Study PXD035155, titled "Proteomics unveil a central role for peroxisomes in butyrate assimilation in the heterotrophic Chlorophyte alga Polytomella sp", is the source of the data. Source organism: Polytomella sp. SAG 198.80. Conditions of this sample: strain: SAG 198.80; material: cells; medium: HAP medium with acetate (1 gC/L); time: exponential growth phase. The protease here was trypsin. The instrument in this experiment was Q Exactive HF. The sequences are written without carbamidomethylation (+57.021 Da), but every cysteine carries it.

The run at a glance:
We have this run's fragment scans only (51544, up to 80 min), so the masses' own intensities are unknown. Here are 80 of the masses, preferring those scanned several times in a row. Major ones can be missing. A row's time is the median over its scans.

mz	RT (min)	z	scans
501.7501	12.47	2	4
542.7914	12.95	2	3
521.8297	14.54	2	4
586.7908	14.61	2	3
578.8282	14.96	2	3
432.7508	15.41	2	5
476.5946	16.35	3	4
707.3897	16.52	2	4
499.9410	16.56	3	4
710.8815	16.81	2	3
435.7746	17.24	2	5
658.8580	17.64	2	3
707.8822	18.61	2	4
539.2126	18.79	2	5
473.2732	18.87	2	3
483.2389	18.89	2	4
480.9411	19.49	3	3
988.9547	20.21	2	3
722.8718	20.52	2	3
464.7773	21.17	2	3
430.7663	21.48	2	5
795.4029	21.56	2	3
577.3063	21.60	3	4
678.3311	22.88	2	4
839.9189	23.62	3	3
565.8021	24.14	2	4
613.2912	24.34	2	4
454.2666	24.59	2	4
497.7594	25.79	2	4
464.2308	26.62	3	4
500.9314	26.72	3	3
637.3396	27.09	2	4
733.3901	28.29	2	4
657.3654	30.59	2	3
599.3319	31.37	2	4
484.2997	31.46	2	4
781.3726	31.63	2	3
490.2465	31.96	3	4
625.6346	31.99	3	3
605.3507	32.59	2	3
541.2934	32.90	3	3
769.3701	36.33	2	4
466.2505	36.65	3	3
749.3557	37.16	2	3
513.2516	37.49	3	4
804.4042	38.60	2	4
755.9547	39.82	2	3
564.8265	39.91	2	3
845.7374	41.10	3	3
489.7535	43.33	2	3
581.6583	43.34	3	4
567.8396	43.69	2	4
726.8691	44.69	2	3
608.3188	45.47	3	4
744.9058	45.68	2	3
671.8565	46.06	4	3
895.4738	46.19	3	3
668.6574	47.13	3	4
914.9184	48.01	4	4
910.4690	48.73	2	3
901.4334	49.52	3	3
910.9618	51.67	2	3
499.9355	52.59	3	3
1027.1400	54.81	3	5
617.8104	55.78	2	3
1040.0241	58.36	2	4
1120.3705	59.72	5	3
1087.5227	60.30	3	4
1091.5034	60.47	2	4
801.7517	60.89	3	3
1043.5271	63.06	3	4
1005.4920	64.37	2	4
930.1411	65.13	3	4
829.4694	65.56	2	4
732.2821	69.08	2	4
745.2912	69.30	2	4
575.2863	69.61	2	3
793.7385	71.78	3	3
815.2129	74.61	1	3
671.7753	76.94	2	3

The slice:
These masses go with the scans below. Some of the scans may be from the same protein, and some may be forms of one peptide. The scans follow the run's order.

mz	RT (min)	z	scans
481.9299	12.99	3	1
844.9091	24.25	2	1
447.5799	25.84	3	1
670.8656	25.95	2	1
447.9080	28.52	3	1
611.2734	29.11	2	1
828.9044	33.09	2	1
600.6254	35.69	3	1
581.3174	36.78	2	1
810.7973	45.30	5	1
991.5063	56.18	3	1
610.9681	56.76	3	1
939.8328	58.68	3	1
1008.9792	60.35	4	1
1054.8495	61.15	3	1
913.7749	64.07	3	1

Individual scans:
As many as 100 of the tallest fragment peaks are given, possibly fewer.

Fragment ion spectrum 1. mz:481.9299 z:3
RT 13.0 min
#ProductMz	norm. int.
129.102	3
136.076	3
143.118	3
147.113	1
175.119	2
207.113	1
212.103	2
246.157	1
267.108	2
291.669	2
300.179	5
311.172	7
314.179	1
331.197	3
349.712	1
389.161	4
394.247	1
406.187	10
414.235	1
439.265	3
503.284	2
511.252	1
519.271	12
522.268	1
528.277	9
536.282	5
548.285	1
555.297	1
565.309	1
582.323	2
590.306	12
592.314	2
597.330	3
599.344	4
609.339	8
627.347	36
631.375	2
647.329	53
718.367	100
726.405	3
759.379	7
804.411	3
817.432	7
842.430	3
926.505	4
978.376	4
Proposed peptide: TSKPNVVAGAICAR - 99%
From: Uncharacterized protein (PPAR00522_LOCUS380, A0A7S0UM43, Polytomella parva)
Assignments: 175.119 (y1); 212.103 (int(PN)); 246.157 (y2); 311.172 (int(PNV)); 314.179 (b6(2+)); 389.161 (y3-NH3); 406.187 (y3); 414.235 (b4); 439.265 (int(KPNV)); 511.252 (b5-NH3); 519.271 (y4); 528.277 (b5); 590.306 (y5); 609.339 (b6-H2O); 627.347 (b6); 647.329 (y6); 718.367 (y7); 817.432 (y8)

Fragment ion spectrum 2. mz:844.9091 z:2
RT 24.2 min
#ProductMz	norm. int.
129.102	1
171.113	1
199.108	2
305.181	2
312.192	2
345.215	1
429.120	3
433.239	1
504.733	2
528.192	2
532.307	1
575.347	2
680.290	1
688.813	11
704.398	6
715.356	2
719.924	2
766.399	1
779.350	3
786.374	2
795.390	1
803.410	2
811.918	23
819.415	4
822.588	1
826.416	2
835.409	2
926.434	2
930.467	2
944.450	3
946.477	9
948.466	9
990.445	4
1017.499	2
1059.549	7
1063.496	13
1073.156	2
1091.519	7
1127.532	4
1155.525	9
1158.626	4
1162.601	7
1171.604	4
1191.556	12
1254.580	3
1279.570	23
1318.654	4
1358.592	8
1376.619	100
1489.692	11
Proposed peptide: TPLPSEDEDELSISR isolated at M+1 - 99%
From: Uncharacterized protein (PPAR00522_LOCUS380, A0A7S0UM43, Polytomella parva)
Assignments: 171.113 (a2); 199.108 (b2); 312.192 (b3); 575.347 (y5); 680.290 (y12-NH3(2+)); 688.813 (y12(2+)); 704.398 (y6); 819.415 (y7); 835.409 (p-H2O(2+)); 930.467 (y8-H2O); 948.466 (y8); 1063.496 (y9); 1279.570 (y11); 1358.592 (y12-H2O); 1376.619 (y12); 1489.692 (y13)

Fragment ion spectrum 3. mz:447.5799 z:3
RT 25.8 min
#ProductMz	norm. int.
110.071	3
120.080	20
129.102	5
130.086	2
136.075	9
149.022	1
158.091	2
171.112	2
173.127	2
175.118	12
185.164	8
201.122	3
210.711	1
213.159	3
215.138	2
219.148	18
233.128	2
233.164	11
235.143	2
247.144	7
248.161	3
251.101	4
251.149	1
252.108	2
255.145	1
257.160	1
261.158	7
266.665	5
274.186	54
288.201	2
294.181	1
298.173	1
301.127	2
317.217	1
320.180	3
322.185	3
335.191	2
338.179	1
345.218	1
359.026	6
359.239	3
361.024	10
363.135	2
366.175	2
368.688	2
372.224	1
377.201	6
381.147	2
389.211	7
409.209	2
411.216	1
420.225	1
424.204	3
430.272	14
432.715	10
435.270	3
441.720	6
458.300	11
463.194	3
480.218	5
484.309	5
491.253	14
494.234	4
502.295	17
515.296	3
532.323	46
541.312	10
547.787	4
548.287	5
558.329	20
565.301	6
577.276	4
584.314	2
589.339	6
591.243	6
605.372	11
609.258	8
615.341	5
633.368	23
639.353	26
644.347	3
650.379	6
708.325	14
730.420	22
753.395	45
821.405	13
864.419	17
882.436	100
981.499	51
Proposed peptide: VFLVENHLDVR - 99%
From: Uncharacterized protein (PPAR00522_LOCUS380, A0A7S0UM43, Polytomella parva)
Assignments: 110.071 (Imm-H); 120.080 (Imm-F); 158.091 (y1-NH3); 175.118 (y1); 185.164 (int(LV-CO)); 213.159 (int(LV)); 219.148 (a2); 233.164 (int(FL-CO)); 247.144 (b2); 251.149 (int(HL)); 252.108 (int(NH)); 257.160 (y2-NH3); 261.158 (int(FL)); 274.186 (y2); 320.180 (y5(2+)); 366.175 (int(HLD)); 368.688 (y6-NH3(2+)); 377.201 (y6(2+)); 381.147 (int(ENH)); 389.211 (y3); 411.216 (b7-H2O(2+)); 420.225 (b7(2+)); 432.715 (y7-H2O(2+)); 441.720 (y7(2+)); 480.218 (int(VENH)); 491.253 (y8(2+)); 494.234 (int(ENHL)); 502.295 (y4); 639.353 (y5); 753.395 (y6); 864.419 (y7-H2O); 882.436 (y7); 981.499 (y8)

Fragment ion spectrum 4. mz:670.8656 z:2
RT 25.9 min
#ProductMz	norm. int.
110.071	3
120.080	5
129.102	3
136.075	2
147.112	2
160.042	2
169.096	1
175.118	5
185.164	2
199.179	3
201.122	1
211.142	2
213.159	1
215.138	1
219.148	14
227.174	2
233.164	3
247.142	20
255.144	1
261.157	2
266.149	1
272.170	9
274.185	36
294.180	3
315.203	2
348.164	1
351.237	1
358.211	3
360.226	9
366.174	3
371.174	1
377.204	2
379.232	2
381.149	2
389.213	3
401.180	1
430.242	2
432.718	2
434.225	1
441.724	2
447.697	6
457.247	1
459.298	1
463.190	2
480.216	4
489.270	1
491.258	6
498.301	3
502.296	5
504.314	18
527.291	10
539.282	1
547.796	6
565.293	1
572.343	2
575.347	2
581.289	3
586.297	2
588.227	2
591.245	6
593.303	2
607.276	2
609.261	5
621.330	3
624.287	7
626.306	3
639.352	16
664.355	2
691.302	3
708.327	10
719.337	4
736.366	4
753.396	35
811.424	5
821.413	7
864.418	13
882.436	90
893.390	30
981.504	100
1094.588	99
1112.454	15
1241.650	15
Same neutral mass as scan 3, in a different charge state and at about the same time. Shared peaks include scan 3's y4, y5, y6, y6(2+), y7, y7(2+), y8 and y8(2+).
Proposed peptide: VFLVENHLDVR - 99%
From: Uncharacterized protein (PPAR00522_LOCUS380, A0A7S0UM43, Polytomella parva)
Assignments: 110.071 (Imm-H); 120.080 (Imm-F); 175.118 (y1); 185.164 (int(LV-CO)); 213.159 (int(LV)); 219.148 (a2); 233.164 (int(FL-CO)); 247.142 (b2); 261.157 (int(FL)); 274.185 (y2); 360.226 (b3); 366.174 (int(HLD)); 377.204 (y6(2+)); 381.149 (int(ENH)); 389.213 (y3); 432.718 (y7-H2O(2+)); 441.724 (y7(2+)); 459.298 (b4); 480.216 (int(VENH)); 489.270 (int(FLVE)); 491.258 (y8(2+)); 502.296 (y4); 539.282 (y9-NH3(2+)); 547.796 (y9(2+)); 621.330 (y10(2+)); 639.352 (y5); 736.366 (y6-NH3); 753.396 (y6); 864.418 (y7-H2O); 882.436 (y7); 981.504 (y8); 1094.588 (y9); 1241.650 (y10)

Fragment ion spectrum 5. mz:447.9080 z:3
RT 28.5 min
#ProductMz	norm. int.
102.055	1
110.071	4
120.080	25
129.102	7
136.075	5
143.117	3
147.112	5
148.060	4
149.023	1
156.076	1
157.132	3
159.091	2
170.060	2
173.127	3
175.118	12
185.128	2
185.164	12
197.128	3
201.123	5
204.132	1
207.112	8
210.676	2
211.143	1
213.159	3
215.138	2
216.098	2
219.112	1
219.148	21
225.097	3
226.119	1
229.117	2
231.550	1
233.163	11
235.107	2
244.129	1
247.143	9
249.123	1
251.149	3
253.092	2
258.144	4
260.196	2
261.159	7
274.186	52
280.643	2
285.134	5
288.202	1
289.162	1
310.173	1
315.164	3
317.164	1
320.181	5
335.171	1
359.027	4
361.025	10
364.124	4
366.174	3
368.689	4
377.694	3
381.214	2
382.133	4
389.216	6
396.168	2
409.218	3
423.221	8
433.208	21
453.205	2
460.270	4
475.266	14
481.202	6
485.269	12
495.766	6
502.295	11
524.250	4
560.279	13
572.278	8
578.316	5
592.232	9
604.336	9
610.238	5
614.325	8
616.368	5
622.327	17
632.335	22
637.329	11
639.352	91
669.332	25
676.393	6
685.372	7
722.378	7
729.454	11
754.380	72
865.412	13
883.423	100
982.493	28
Against scan 3, this peptide measures about 0.98 Da heavier. Shared peaks include scan 3's b2, y1, y2, y3, y4, y5 and y5(2+). Shifted by that mass, divided by the ion's charge: that scan's y6 to 754.380, y6(2+) to 377.694, y7 to 883.423, y8 to 982.493.
Proposed peptide: VFLVEN[Deamidated]HLDVR - 99%
From: Uncharacterized protein (PPAR00522_LOCUS380, A0A7S0UM43, Polytomella parva)
Assignments: 102.055 (Imm-E); 110.071 (Imm-H); 120.080 (Imm-F); 175.118 (y1); 185.164 (int(LV-CO)); 201.123 (int(VE-CO)); 213.159 (int(LV)); 219.148 (a2); 225.097 (int(N[Deamidated]H-CO)); 229.117 (int(VE)); 233.163 (int(FL-CO)); 247.143 (b2); 251.149 (int(HL)); 253.092 (int(N[Deamidated]H)); 261.159 (int(FL)); 274.186 (y2); 320.181 (y5(2+)); 364.124 (int(EN[Deamidated]H-H2O)); 366.174 (int(N[Deamidated]HL)); 368.689 (y6-H2O(2+)); 377.694 (y6(2+)); 382.133 (int(EN[Deamidated]H)); 389.216 (y3); 433.208 (y7-H2O(2+)); 481.202 (int(VEN[Deamidated]H)); 485.269 (y4-NH3); 502.295 (y4); 622.327 (y5-NH3); 639.352 (y5); 754.380 (y6); 865.412 (y7-H2O); 883.423 (y7); 982.493 (y8)

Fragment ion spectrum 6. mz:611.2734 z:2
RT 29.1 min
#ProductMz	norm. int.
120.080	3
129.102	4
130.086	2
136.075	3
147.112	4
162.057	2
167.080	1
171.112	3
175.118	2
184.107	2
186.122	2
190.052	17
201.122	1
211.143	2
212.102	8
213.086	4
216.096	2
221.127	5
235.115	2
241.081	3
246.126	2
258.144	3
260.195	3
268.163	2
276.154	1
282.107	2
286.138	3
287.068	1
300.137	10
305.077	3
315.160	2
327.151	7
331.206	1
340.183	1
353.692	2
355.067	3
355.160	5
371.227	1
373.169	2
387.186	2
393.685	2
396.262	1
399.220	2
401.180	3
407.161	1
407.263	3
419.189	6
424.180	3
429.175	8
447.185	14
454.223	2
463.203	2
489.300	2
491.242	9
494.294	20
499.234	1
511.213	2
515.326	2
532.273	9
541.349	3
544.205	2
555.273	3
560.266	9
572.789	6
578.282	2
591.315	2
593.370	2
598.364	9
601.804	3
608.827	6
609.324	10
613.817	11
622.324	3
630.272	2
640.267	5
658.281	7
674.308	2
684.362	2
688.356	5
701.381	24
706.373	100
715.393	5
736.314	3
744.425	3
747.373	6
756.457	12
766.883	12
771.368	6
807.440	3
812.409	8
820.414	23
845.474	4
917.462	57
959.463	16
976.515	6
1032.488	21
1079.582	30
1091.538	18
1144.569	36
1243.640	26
Proposed peptide: [Acetyl]-M[Oxidation]DPNPDSFIK - 99%
From: Uncharacterized protein (PPAR00522_LOCUS380, A0A7S0UM43, Polytomella parva)
Assignments: 120.080 (Imm-F); 129.102 (y1-H2O); 130.086 (y1-NH3); 147.112 (y1); 162.057 (a1); 190.052 (b1); 241.081 (b2-CH4SO); 260.195 (y2); 287.068 (b2-H2O); 305.077 (b2); 353.692 (y6(2+)); 407.263 (y3); 424.180 (int(DPNP)); 447.185 (int(PDSF)); 494.294 (y4); 511.213 (int(PNPDS)); 560.266 (int(PDSFI)); 591.315 (y5-H2O); 609.324 (y5); 658.281 (int(PNPDSF)); 688.356 (y6-H2O); 706.373 (y6); 820.414 (y7); 917.462 (y8); 1032.488 (y9)

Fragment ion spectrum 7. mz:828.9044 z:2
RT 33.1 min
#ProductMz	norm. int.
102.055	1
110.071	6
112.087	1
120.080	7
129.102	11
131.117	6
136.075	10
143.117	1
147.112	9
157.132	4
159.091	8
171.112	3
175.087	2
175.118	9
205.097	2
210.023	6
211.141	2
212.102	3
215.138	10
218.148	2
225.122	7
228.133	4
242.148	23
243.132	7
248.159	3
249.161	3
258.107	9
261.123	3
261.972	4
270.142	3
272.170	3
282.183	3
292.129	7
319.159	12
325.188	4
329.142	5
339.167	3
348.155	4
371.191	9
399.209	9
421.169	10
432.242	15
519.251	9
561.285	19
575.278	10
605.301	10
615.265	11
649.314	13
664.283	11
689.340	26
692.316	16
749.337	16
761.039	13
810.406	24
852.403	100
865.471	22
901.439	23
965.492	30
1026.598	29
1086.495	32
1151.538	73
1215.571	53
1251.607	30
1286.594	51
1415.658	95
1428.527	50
Proposed peptide: IQEASYIYQELGDK - 99%
From: Coatomer subunit epsilon (PPAR00522_LOCUS17891, A0A7S0VBN2, Polytomella parva)
Assignments: 102.055 (Imm-E); 129.102 (y1-H2O); 136.075 (Imm-Y); 143.117 (int(LG-CO)); 147.112 (y1); 171.112 (int(LG)); 215.138 (int(EL-CO)); 225.122 (b2-NH3); 242.148 (b2); 243.132 (int(EL)); 258.107 (int(QE)); 292.129 (int(YQ)); 319.159 (y3); 329.142 (int(QEA)); 371.191 (b3); 421.169 (int(YQE)); 432.242 (y4); 561.285 (y5); 689.340 (y6); 692.316 (b6); 852.403 (y7); 965.492 (y8); 1215.571 (y10); 1415.658 (y12)

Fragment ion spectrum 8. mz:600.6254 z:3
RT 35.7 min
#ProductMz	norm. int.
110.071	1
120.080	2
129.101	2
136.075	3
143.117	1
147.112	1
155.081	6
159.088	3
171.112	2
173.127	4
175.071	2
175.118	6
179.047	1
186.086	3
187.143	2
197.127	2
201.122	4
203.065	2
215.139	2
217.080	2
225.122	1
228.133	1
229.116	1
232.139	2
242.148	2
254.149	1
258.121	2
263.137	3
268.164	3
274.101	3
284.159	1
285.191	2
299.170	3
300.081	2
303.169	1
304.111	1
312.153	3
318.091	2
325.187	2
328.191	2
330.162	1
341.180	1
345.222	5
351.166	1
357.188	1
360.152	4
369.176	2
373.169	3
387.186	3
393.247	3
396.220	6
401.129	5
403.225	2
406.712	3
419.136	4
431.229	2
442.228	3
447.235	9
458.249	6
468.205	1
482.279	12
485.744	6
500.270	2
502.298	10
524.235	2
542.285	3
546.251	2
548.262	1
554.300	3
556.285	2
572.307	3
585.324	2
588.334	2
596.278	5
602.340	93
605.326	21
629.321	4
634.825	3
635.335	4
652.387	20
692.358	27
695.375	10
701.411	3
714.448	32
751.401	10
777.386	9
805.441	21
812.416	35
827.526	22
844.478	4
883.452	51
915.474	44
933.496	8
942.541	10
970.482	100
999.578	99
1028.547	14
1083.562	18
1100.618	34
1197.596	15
Proposed peptide: DSDTLANLSACGLHLGR - 99%
From: Coatomer subunit epsilon (PPAR00522_LOCUS17891, A0A7S0VBN2, Polytomella parva)
Assignments: 110.071 (Imm-H); 175.071 (a2); 175.118 (y1); 203.065 (b2); 232.139 (y2); 299.170 (int(LAN)); 300.081 (b3-H2O); 304.111 (int(SDT)); 312.153 (int(DTL-H2O)); 318.091 (b3); 330.162 (int(DTL)); 345.222 (y3); 401.129 (b4-H2O); 406.712 (y7(2+)); 419.136 (b4); 442.228 (y8(2+)); 482.279 (y4); 485.744 (y9(2+)); 542.285 (y10(2+)); 634.825 (y12(2+)); 652.387 (y6); 812.416 (y7); 883.452 (y8); 970.482 (y9); 1083.562 (y10); 1197.596 (y11)

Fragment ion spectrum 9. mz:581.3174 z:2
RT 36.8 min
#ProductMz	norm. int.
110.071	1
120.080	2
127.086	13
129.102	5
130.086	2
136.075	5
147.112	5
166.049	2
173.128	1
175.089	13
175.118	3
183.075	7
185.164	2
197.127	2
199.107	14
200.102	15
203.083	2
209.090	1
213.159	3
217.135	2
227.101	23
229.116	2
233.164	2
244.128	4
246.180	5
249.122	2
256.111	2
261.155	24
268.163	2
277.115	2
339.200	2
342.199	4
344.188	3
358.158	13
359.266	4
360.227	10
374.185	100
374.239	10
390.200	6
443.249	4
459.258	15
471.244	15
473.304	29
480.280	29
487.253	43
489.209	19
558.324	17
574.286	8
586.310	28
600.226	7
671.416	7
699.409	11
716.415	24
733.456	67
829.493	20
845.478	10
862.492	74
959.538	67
Proposed peptide: AMPEFIVINK - 99%
From: Uncharacterized protein (PPAR00522_LOCUS380, A0A7S0UM43, Polytomella parva)
Assignments: 120.080 (Imm-F); 129.102 (y1-H2O); 130.086 (y1-NH3); 147.112 (y1); 175.089 (a2); 185.164 (int(IV-CO)); 199.107 (int(PE-CO)); 203.083 (b2); 209.090 (int(PE-H2O)); 213.159 (int(IV)); 227.101 (int(PE)); 244.128 (y2-NH3); 249.122 (int(EF-CO)); 261.155 (y2); 277.115 (int(EF)); 360.227 (int(FIV)); 374.239 (y3); 390.200 (int(EFI)); 473.304 (y4); 480.280 (y8(2+)); 487.253 (int(PEFI)); 733.456 (y6); 845.478 (y7-NH3); 862.492 (y7); 959.538 (y8)

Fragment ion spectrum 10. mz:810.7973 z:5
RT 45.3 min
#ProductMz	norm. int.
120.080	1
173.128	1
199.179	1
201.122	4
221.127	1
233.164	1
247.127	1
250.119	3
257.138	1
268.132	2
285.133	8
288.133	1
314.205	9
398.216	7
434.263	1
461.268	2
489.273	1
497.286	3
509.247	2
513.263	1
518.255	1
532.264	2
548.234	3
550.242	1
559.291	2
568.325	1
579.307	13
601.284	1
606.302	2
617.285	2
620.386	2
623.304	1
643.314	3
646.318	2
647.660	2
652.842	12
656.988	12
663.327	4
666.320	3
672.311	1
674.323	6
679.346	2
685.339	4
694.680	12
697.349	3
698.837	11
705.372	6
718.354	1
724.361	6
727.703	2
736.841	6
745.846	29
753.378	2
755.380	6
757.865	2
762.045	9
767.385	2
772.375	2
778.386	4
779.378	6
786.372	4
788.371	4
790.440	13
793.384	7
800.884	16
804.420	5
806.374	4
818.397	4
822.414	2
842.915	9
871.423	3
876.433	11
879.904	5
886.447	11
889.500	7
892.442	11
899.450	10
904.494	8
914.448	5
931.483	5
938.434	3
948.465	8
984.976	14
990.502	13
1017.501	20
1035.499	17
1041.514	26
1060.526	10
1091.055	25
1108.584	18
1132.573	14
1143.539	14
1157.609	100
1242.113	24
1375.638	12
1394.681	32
Proposed peptide: FHLVAETFDEEHRFPLLVTSNPPGVHAFGQGSPSTVE isolated at M+1 - 90%
From: Uncharacterized protein (PPAR00522_LOCUS380, A0A7S0UM43, Polytomella parva)
Assignments: 120.080 (Imm-F); 247.127 (y2); 257.138 (a2); 285.133 (b2); 314.205 (int(LVT)); 398.216 (b3); 497.286 (b4); 532.264 (y5); 559.291 (int(PPGVHA)); 568.325 (b5); 601.284 (y6-H2O); 656.988 (b16(3+)); 679.346 (b6-H2O); 694.680 (b17(3+)); 727.703 (b18(3+)); 806.374 (b13(2+)); 879.904 (b14(2+)); 984.976 (b16(2+)); 1035.499 (y29(3+)); 1041.514 (b17(2+)); 1091.055 (b18(2+)); 1132.573 (b19-H2O(2+)); 1242.113 (b21(2+))

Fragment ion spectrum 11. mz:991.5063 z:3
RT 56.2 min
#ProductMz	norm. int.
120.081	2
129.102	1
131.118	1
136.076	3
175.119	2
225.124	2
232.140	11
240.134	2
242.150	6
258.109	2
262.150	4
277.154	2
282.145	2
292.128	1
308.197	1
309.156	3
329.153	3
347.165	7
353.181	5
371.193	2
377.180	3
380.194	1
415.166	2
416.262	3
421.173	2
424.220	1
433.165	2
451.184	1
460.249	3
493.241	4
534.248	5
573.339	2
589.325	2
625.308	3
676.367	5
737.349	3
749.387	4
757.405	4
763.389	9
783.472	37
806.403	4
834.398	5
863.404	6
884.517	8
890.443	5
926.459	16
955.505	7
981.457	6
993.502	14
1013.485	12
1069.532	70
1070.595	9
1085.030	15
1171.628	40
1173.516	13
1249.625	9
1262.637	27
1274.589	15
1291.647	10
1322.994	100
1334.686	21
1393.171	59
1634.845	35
Against scan 7, the neutral mass is about 1315.70 Da heavier. The peaks in common include scan 7's b2 and b3. Shifted by that mass: that scan's y3 to 1634.845 (y14 here).
Proposed peptide: IQEASYIYQELGDKYTWTPLLLN[Deamidated]GR - 98%
From: Coatomer subunit epsilon (PPAR00522_LOCUS17891, A0A7S0VBN2, Polytomella parva)
Assignments: 136.076 (Imm-Y); 175.119 (y1); 225.124 (b2-NH3); 232.140 (y2); 242.150 (b2); 329.153 (y3-H2O); 347.165 (y3); 353.181 (b3-H2O); 371.193 (b3); 421.173 (int(YQE)); 424.220 (b4-H2O); 451.184 (int(EASY)); 460.249 (y4); 573.339 (y5); 783.472 (y7); 884.517 (y8); 1070.595 (y9); 1171.628 (y10); 1334.686 (y11); 1634.845 (y14)

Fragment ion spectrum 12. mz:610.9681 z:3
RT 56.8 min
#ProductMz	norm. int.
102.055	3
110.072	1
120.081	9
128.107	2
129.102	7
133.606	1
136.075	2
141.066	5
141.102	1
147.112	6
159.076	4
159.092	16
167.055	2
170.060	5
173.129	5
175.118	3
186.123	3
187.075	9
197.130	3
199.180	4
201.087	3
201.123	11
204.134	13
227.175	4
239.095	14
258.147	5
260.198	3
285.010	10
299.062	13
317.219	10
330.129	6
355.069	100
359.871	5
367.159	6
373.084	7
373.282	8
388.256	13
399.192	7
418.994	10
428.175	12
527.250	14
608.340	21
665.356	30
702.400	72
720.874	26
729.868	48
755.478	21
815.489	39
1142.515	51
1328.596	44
Proposed peptide: GEWEDAERDLLEALGK - 90%
From: Coatomer subunit epsilon (PPAR00522_LOCUS17891, A0A7S0VBN2, Polytomella parva)
Assignments: 102.055 (Imm-E); 129.102 (y1-H2O); 147.112 (y1); 159.076 (a2); 159.092 (Imm-W); 186.123 (y2-H2O); 187.075 (b2); 204.134 (y2); 317.219 (y3); 388.256 (y4); 665.356 (y12(2+)); 720.874 (y13-H2O(2+)); 729.868 (y13(2+))

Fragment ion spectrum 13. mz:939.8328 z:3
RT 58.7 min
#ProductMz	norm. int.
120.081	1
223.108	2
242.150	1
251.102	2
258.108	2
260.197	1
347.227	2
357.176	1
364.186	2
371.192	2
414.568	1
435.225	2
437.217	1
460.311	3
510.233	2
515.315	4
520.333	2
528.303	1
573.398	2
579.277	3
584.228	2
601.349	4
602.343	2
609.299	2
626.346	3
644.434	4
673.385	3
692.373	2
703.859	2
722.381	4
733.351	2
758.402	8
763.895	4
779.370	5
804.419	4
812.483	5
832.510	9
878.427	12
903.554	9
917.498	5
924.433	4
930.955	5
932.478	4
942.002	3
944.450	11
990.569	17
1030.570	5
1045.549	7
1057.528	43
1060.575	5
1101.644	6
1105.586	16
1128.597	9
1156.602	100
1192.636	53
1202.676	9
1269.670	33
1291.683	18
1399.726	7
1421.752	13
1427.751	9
Proposed peptide: SYIALGSHDLVIQEVSDSASTALLSIK - 99%
From: Coatomer subunit epsilon (PPAR00522_LOCUS17891, A0A7S0VBN2, Polytomella parva)
Assignments: 223.108 (a2); 242.150 (int(IQ)); 251.102 (b2); 258.108 (int(QE)); 260.197 (y2); 347.227 (y3); 357.176 (int(QEV)); 364.186 (b3); 371.192 (int(IQE)); 435.225 (b4); 460.311 (y4); 573.398 (y5); 626.346 (b12-H2O(2+)); 644.434 (y6); 692.373 (b7); 763.895 (b14(2+)); 804.419 (b15-H2O(2+)); 832.510 (y8); 903.554 (y9); 944.450 (b9); 990.569 (y10); 1057.528 (b10); 1128.597 (a11); 1156.602 (b11); 1192.636 (y12); 1269.670 (b12)

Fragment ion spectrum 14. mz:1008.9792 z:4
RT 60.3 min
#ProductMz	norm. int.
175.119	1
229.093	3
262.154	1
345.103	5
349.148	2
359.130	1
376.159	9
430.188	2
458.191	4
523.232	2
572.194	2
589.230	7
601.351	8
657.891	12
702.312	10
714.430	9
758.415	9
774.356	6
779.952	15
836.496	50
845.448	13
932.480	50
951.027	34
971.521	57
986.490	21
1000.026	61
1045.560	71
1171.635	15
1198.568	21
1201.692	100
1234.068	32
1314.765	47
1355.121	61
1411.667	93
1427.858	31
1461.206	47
Proposed peptide: NNFFLGAYNAVINEASSLHNVSPNDAIDRDCYLYR - 60%; or another sequence or form - 40%
From: Coatomer subunit epsilon (PPAR00522_LOCUS17891, A0A7S0VBN2, Polytomella parva), if the peptide is right
Assignments: 175.119 (y1); 229.093 (b2); 349.148 (int(AYN)); 359.130 (b3-NH3); 376.159 (b3); 523.232 (b4); 774.356 (y5); 1355.121 (y23(2+)); 1411.667 (y24(2+)); 1461.206 (y25(2+))

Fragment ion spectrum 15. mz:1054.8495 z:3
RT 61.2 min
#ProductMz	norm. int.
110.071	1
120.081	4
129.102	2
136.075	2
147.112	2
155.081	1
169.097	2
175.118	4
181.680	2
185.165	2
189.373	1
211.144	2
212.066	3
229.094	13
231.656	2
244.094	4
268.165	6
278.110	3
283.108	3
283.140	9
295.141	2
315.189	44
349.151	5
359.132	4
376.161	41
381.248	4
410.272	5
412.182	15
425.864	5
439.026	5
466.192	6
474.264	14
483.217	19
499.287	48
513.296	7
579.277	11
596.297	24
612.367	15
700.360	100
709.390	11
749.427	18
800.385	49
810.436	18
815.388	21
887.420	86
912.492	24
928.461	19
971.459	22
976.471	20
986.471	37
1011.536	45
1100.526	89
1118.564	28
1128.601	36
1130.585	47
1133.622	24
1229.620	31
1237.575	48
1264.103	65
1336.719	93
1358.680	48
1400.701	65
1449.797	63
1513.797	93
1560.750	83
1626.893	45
Proposed peptide: NNFFLGAYNAVINEASSLHNVSPNDAIDR - 90%
From: Coatomer subunit epsilon (PPAR00522_LOCUS17891, A0A7S0VBN2, Polytomella parva)
Assignments: 110.071 (Imm-H); 120.081 (Imm-F); 136.075 (Imm-Y); 175.118 (y1); 212.066 (b2-NH3); 229.094 (b2); 349.151 (int(AYN)); 359.132 (b3-NH3); 376.161 (b3); 474.264 (y4); 800.385 (y7); 887.420 (y8); 976.471 (y18(2+)); 986.471 (y9); 1100.526 (y10); 1118.564 (y21(2+)); 1237.575 (y11); 1264.103 (y24(2+))

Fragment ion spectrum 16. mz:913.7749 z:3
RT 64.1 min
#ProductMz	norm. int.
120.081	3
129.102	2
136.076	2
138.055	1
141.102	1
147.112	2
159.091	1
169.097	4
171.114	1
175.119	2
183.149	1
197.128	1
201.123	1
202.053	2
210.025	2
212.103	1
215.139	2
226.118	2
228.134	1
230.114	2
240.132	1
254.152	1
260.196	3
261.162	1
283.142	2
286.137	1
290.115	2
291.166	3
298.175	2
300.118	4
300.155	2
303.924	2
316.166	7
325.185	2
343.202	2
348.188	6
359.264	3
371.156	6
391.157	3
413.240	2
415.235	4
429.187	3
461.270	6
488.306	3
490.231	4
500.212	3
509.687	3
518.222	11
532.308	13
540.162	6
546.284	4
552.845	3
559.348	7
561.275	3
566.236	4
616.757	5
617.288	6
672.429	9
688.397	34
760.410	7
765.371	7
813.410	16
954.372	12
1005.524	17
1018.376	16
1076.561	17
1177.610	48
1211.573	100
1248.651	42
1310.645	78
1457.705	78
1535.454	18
Proposed peptide: AM[Oxidation]ATQDDDATLTQLATAW[Dioxidation]VGVALGGSK - 40%; or another sequence or form - 60%
From: Coatomer subunit epsilon (PPAR00522_LOCUS17891, A0A7S0VBN2, Polytomella parva), if the peptide is right
Assignments: 129.102 (y1-H2O); 147.112 (y1); 159.091 (Imm-W); 226.118 (b3-CH4SO); 228.134 (int(GVA)); 290.115 (b3); 291.166 (y3); 348.188 (y4); 391.157 (b4); 461.270 (y5); 532.308 (y6); 688.397 (y8); 1005.524 (y10); 1018.376 (b10-H2O); 1076.561 (y11); 1177.610 (y12); 1248.651 (y13)

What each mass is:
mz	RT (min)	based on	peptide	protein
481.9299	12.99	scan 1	TSKPNVVAGAICAR	Uncharacterized protein (A0A7S0UM43)
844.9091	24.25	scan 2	TPLPSEDEDELSISR isolated at M+1	Uncharacterized protein (A0A7S0UM43)
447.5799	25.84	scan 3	VFLVENHLDVR	Uncharacterized protein (A0A7S0UM43)
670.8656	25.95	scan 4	VFLVENHLDVR	Uncharacterized protein (A0A7S0UM43)
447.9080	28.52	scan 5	VFLVEN[Deamidated]HLDVR	Uncharacterized protein (A0A7S0UM43)
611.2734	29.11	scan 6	[Acetyl]-M[Oxidation]DPNPDSFIK	Uncharacterized protein (A0A7S0UM43)
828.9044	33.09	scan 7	IQEASYIYQELGDK	Coatomer subunit epsilon (A0A7S0VBN2)
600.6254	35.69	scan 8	DSDTLANLSACGLHLGR	Coatomer subunit epsilon (A0A7S0VBN2)
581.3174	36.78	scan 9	AMPEFIVINK	Uncharacterized protein (A0A7S0UM43)
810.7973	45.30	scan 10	FHLVAETFDEEHRFPLLVTSNPPGVHAFGQGSPSTVE isolated at M+1	Uncharacterized protein (A0A7S0UM43)
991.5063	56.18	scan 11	IQEASYIYQELGDKYTWTPLLLN[Deamidated]GR	Coatomer subunit epsilon (A0A7S0VBN2)
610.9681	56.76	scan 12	GEWEDAERDLLEALGK	Coatomer subunit epsilon (A0A7S0VBN2)
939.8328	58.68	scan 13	SYIALGSHDLVIQEVSDSASTALLSIK	Coatomer subunit epsilon (A0A7S0VBN2)
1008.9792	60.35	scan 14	NNFFLGAYNAVINEASSLHNVSPNDAIDRDCYLYR (uncertain)	Coatomer subunit epsilon (A0A7S0VBN2), if the peptide is right
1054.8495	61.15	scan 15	NNFFLGAYNAVINEASSLHNVSPNDAIDR	Coatomer subunit epsilon (A0A7S0VBN2)
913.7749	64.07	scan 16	AM[Oxidation]ATQDDDATLTQLATAW[Dioxidation]VGVALGGSK (only a guess)	Coatomer subunit epsilon (A0A7S0VBN2), if the peptide is right

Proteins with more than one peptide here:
- Scans 1, 2, 3, 4, 5, 6, 9 and 10: 6 peptides of Uncharacterized protein (PPAR00522_LOCUS380, A0A7S0UM43, Polytomella parva). These scans cover residues 1-10, 92-120, 149-169 and 179-215 of its 215 residues.
- Scans 7, 8, 11, 12, 13 and 15: 6 peptides of Coatomer subunit epsilon (PPAR00522_LOCUS17891, A0A7S0VBN2, Polytomella parva). These scans cover residues 10-38, 45-71, 184-208, 216-231 and 235-251 of its 288 residues. Scans 14 and 16 may belong here too.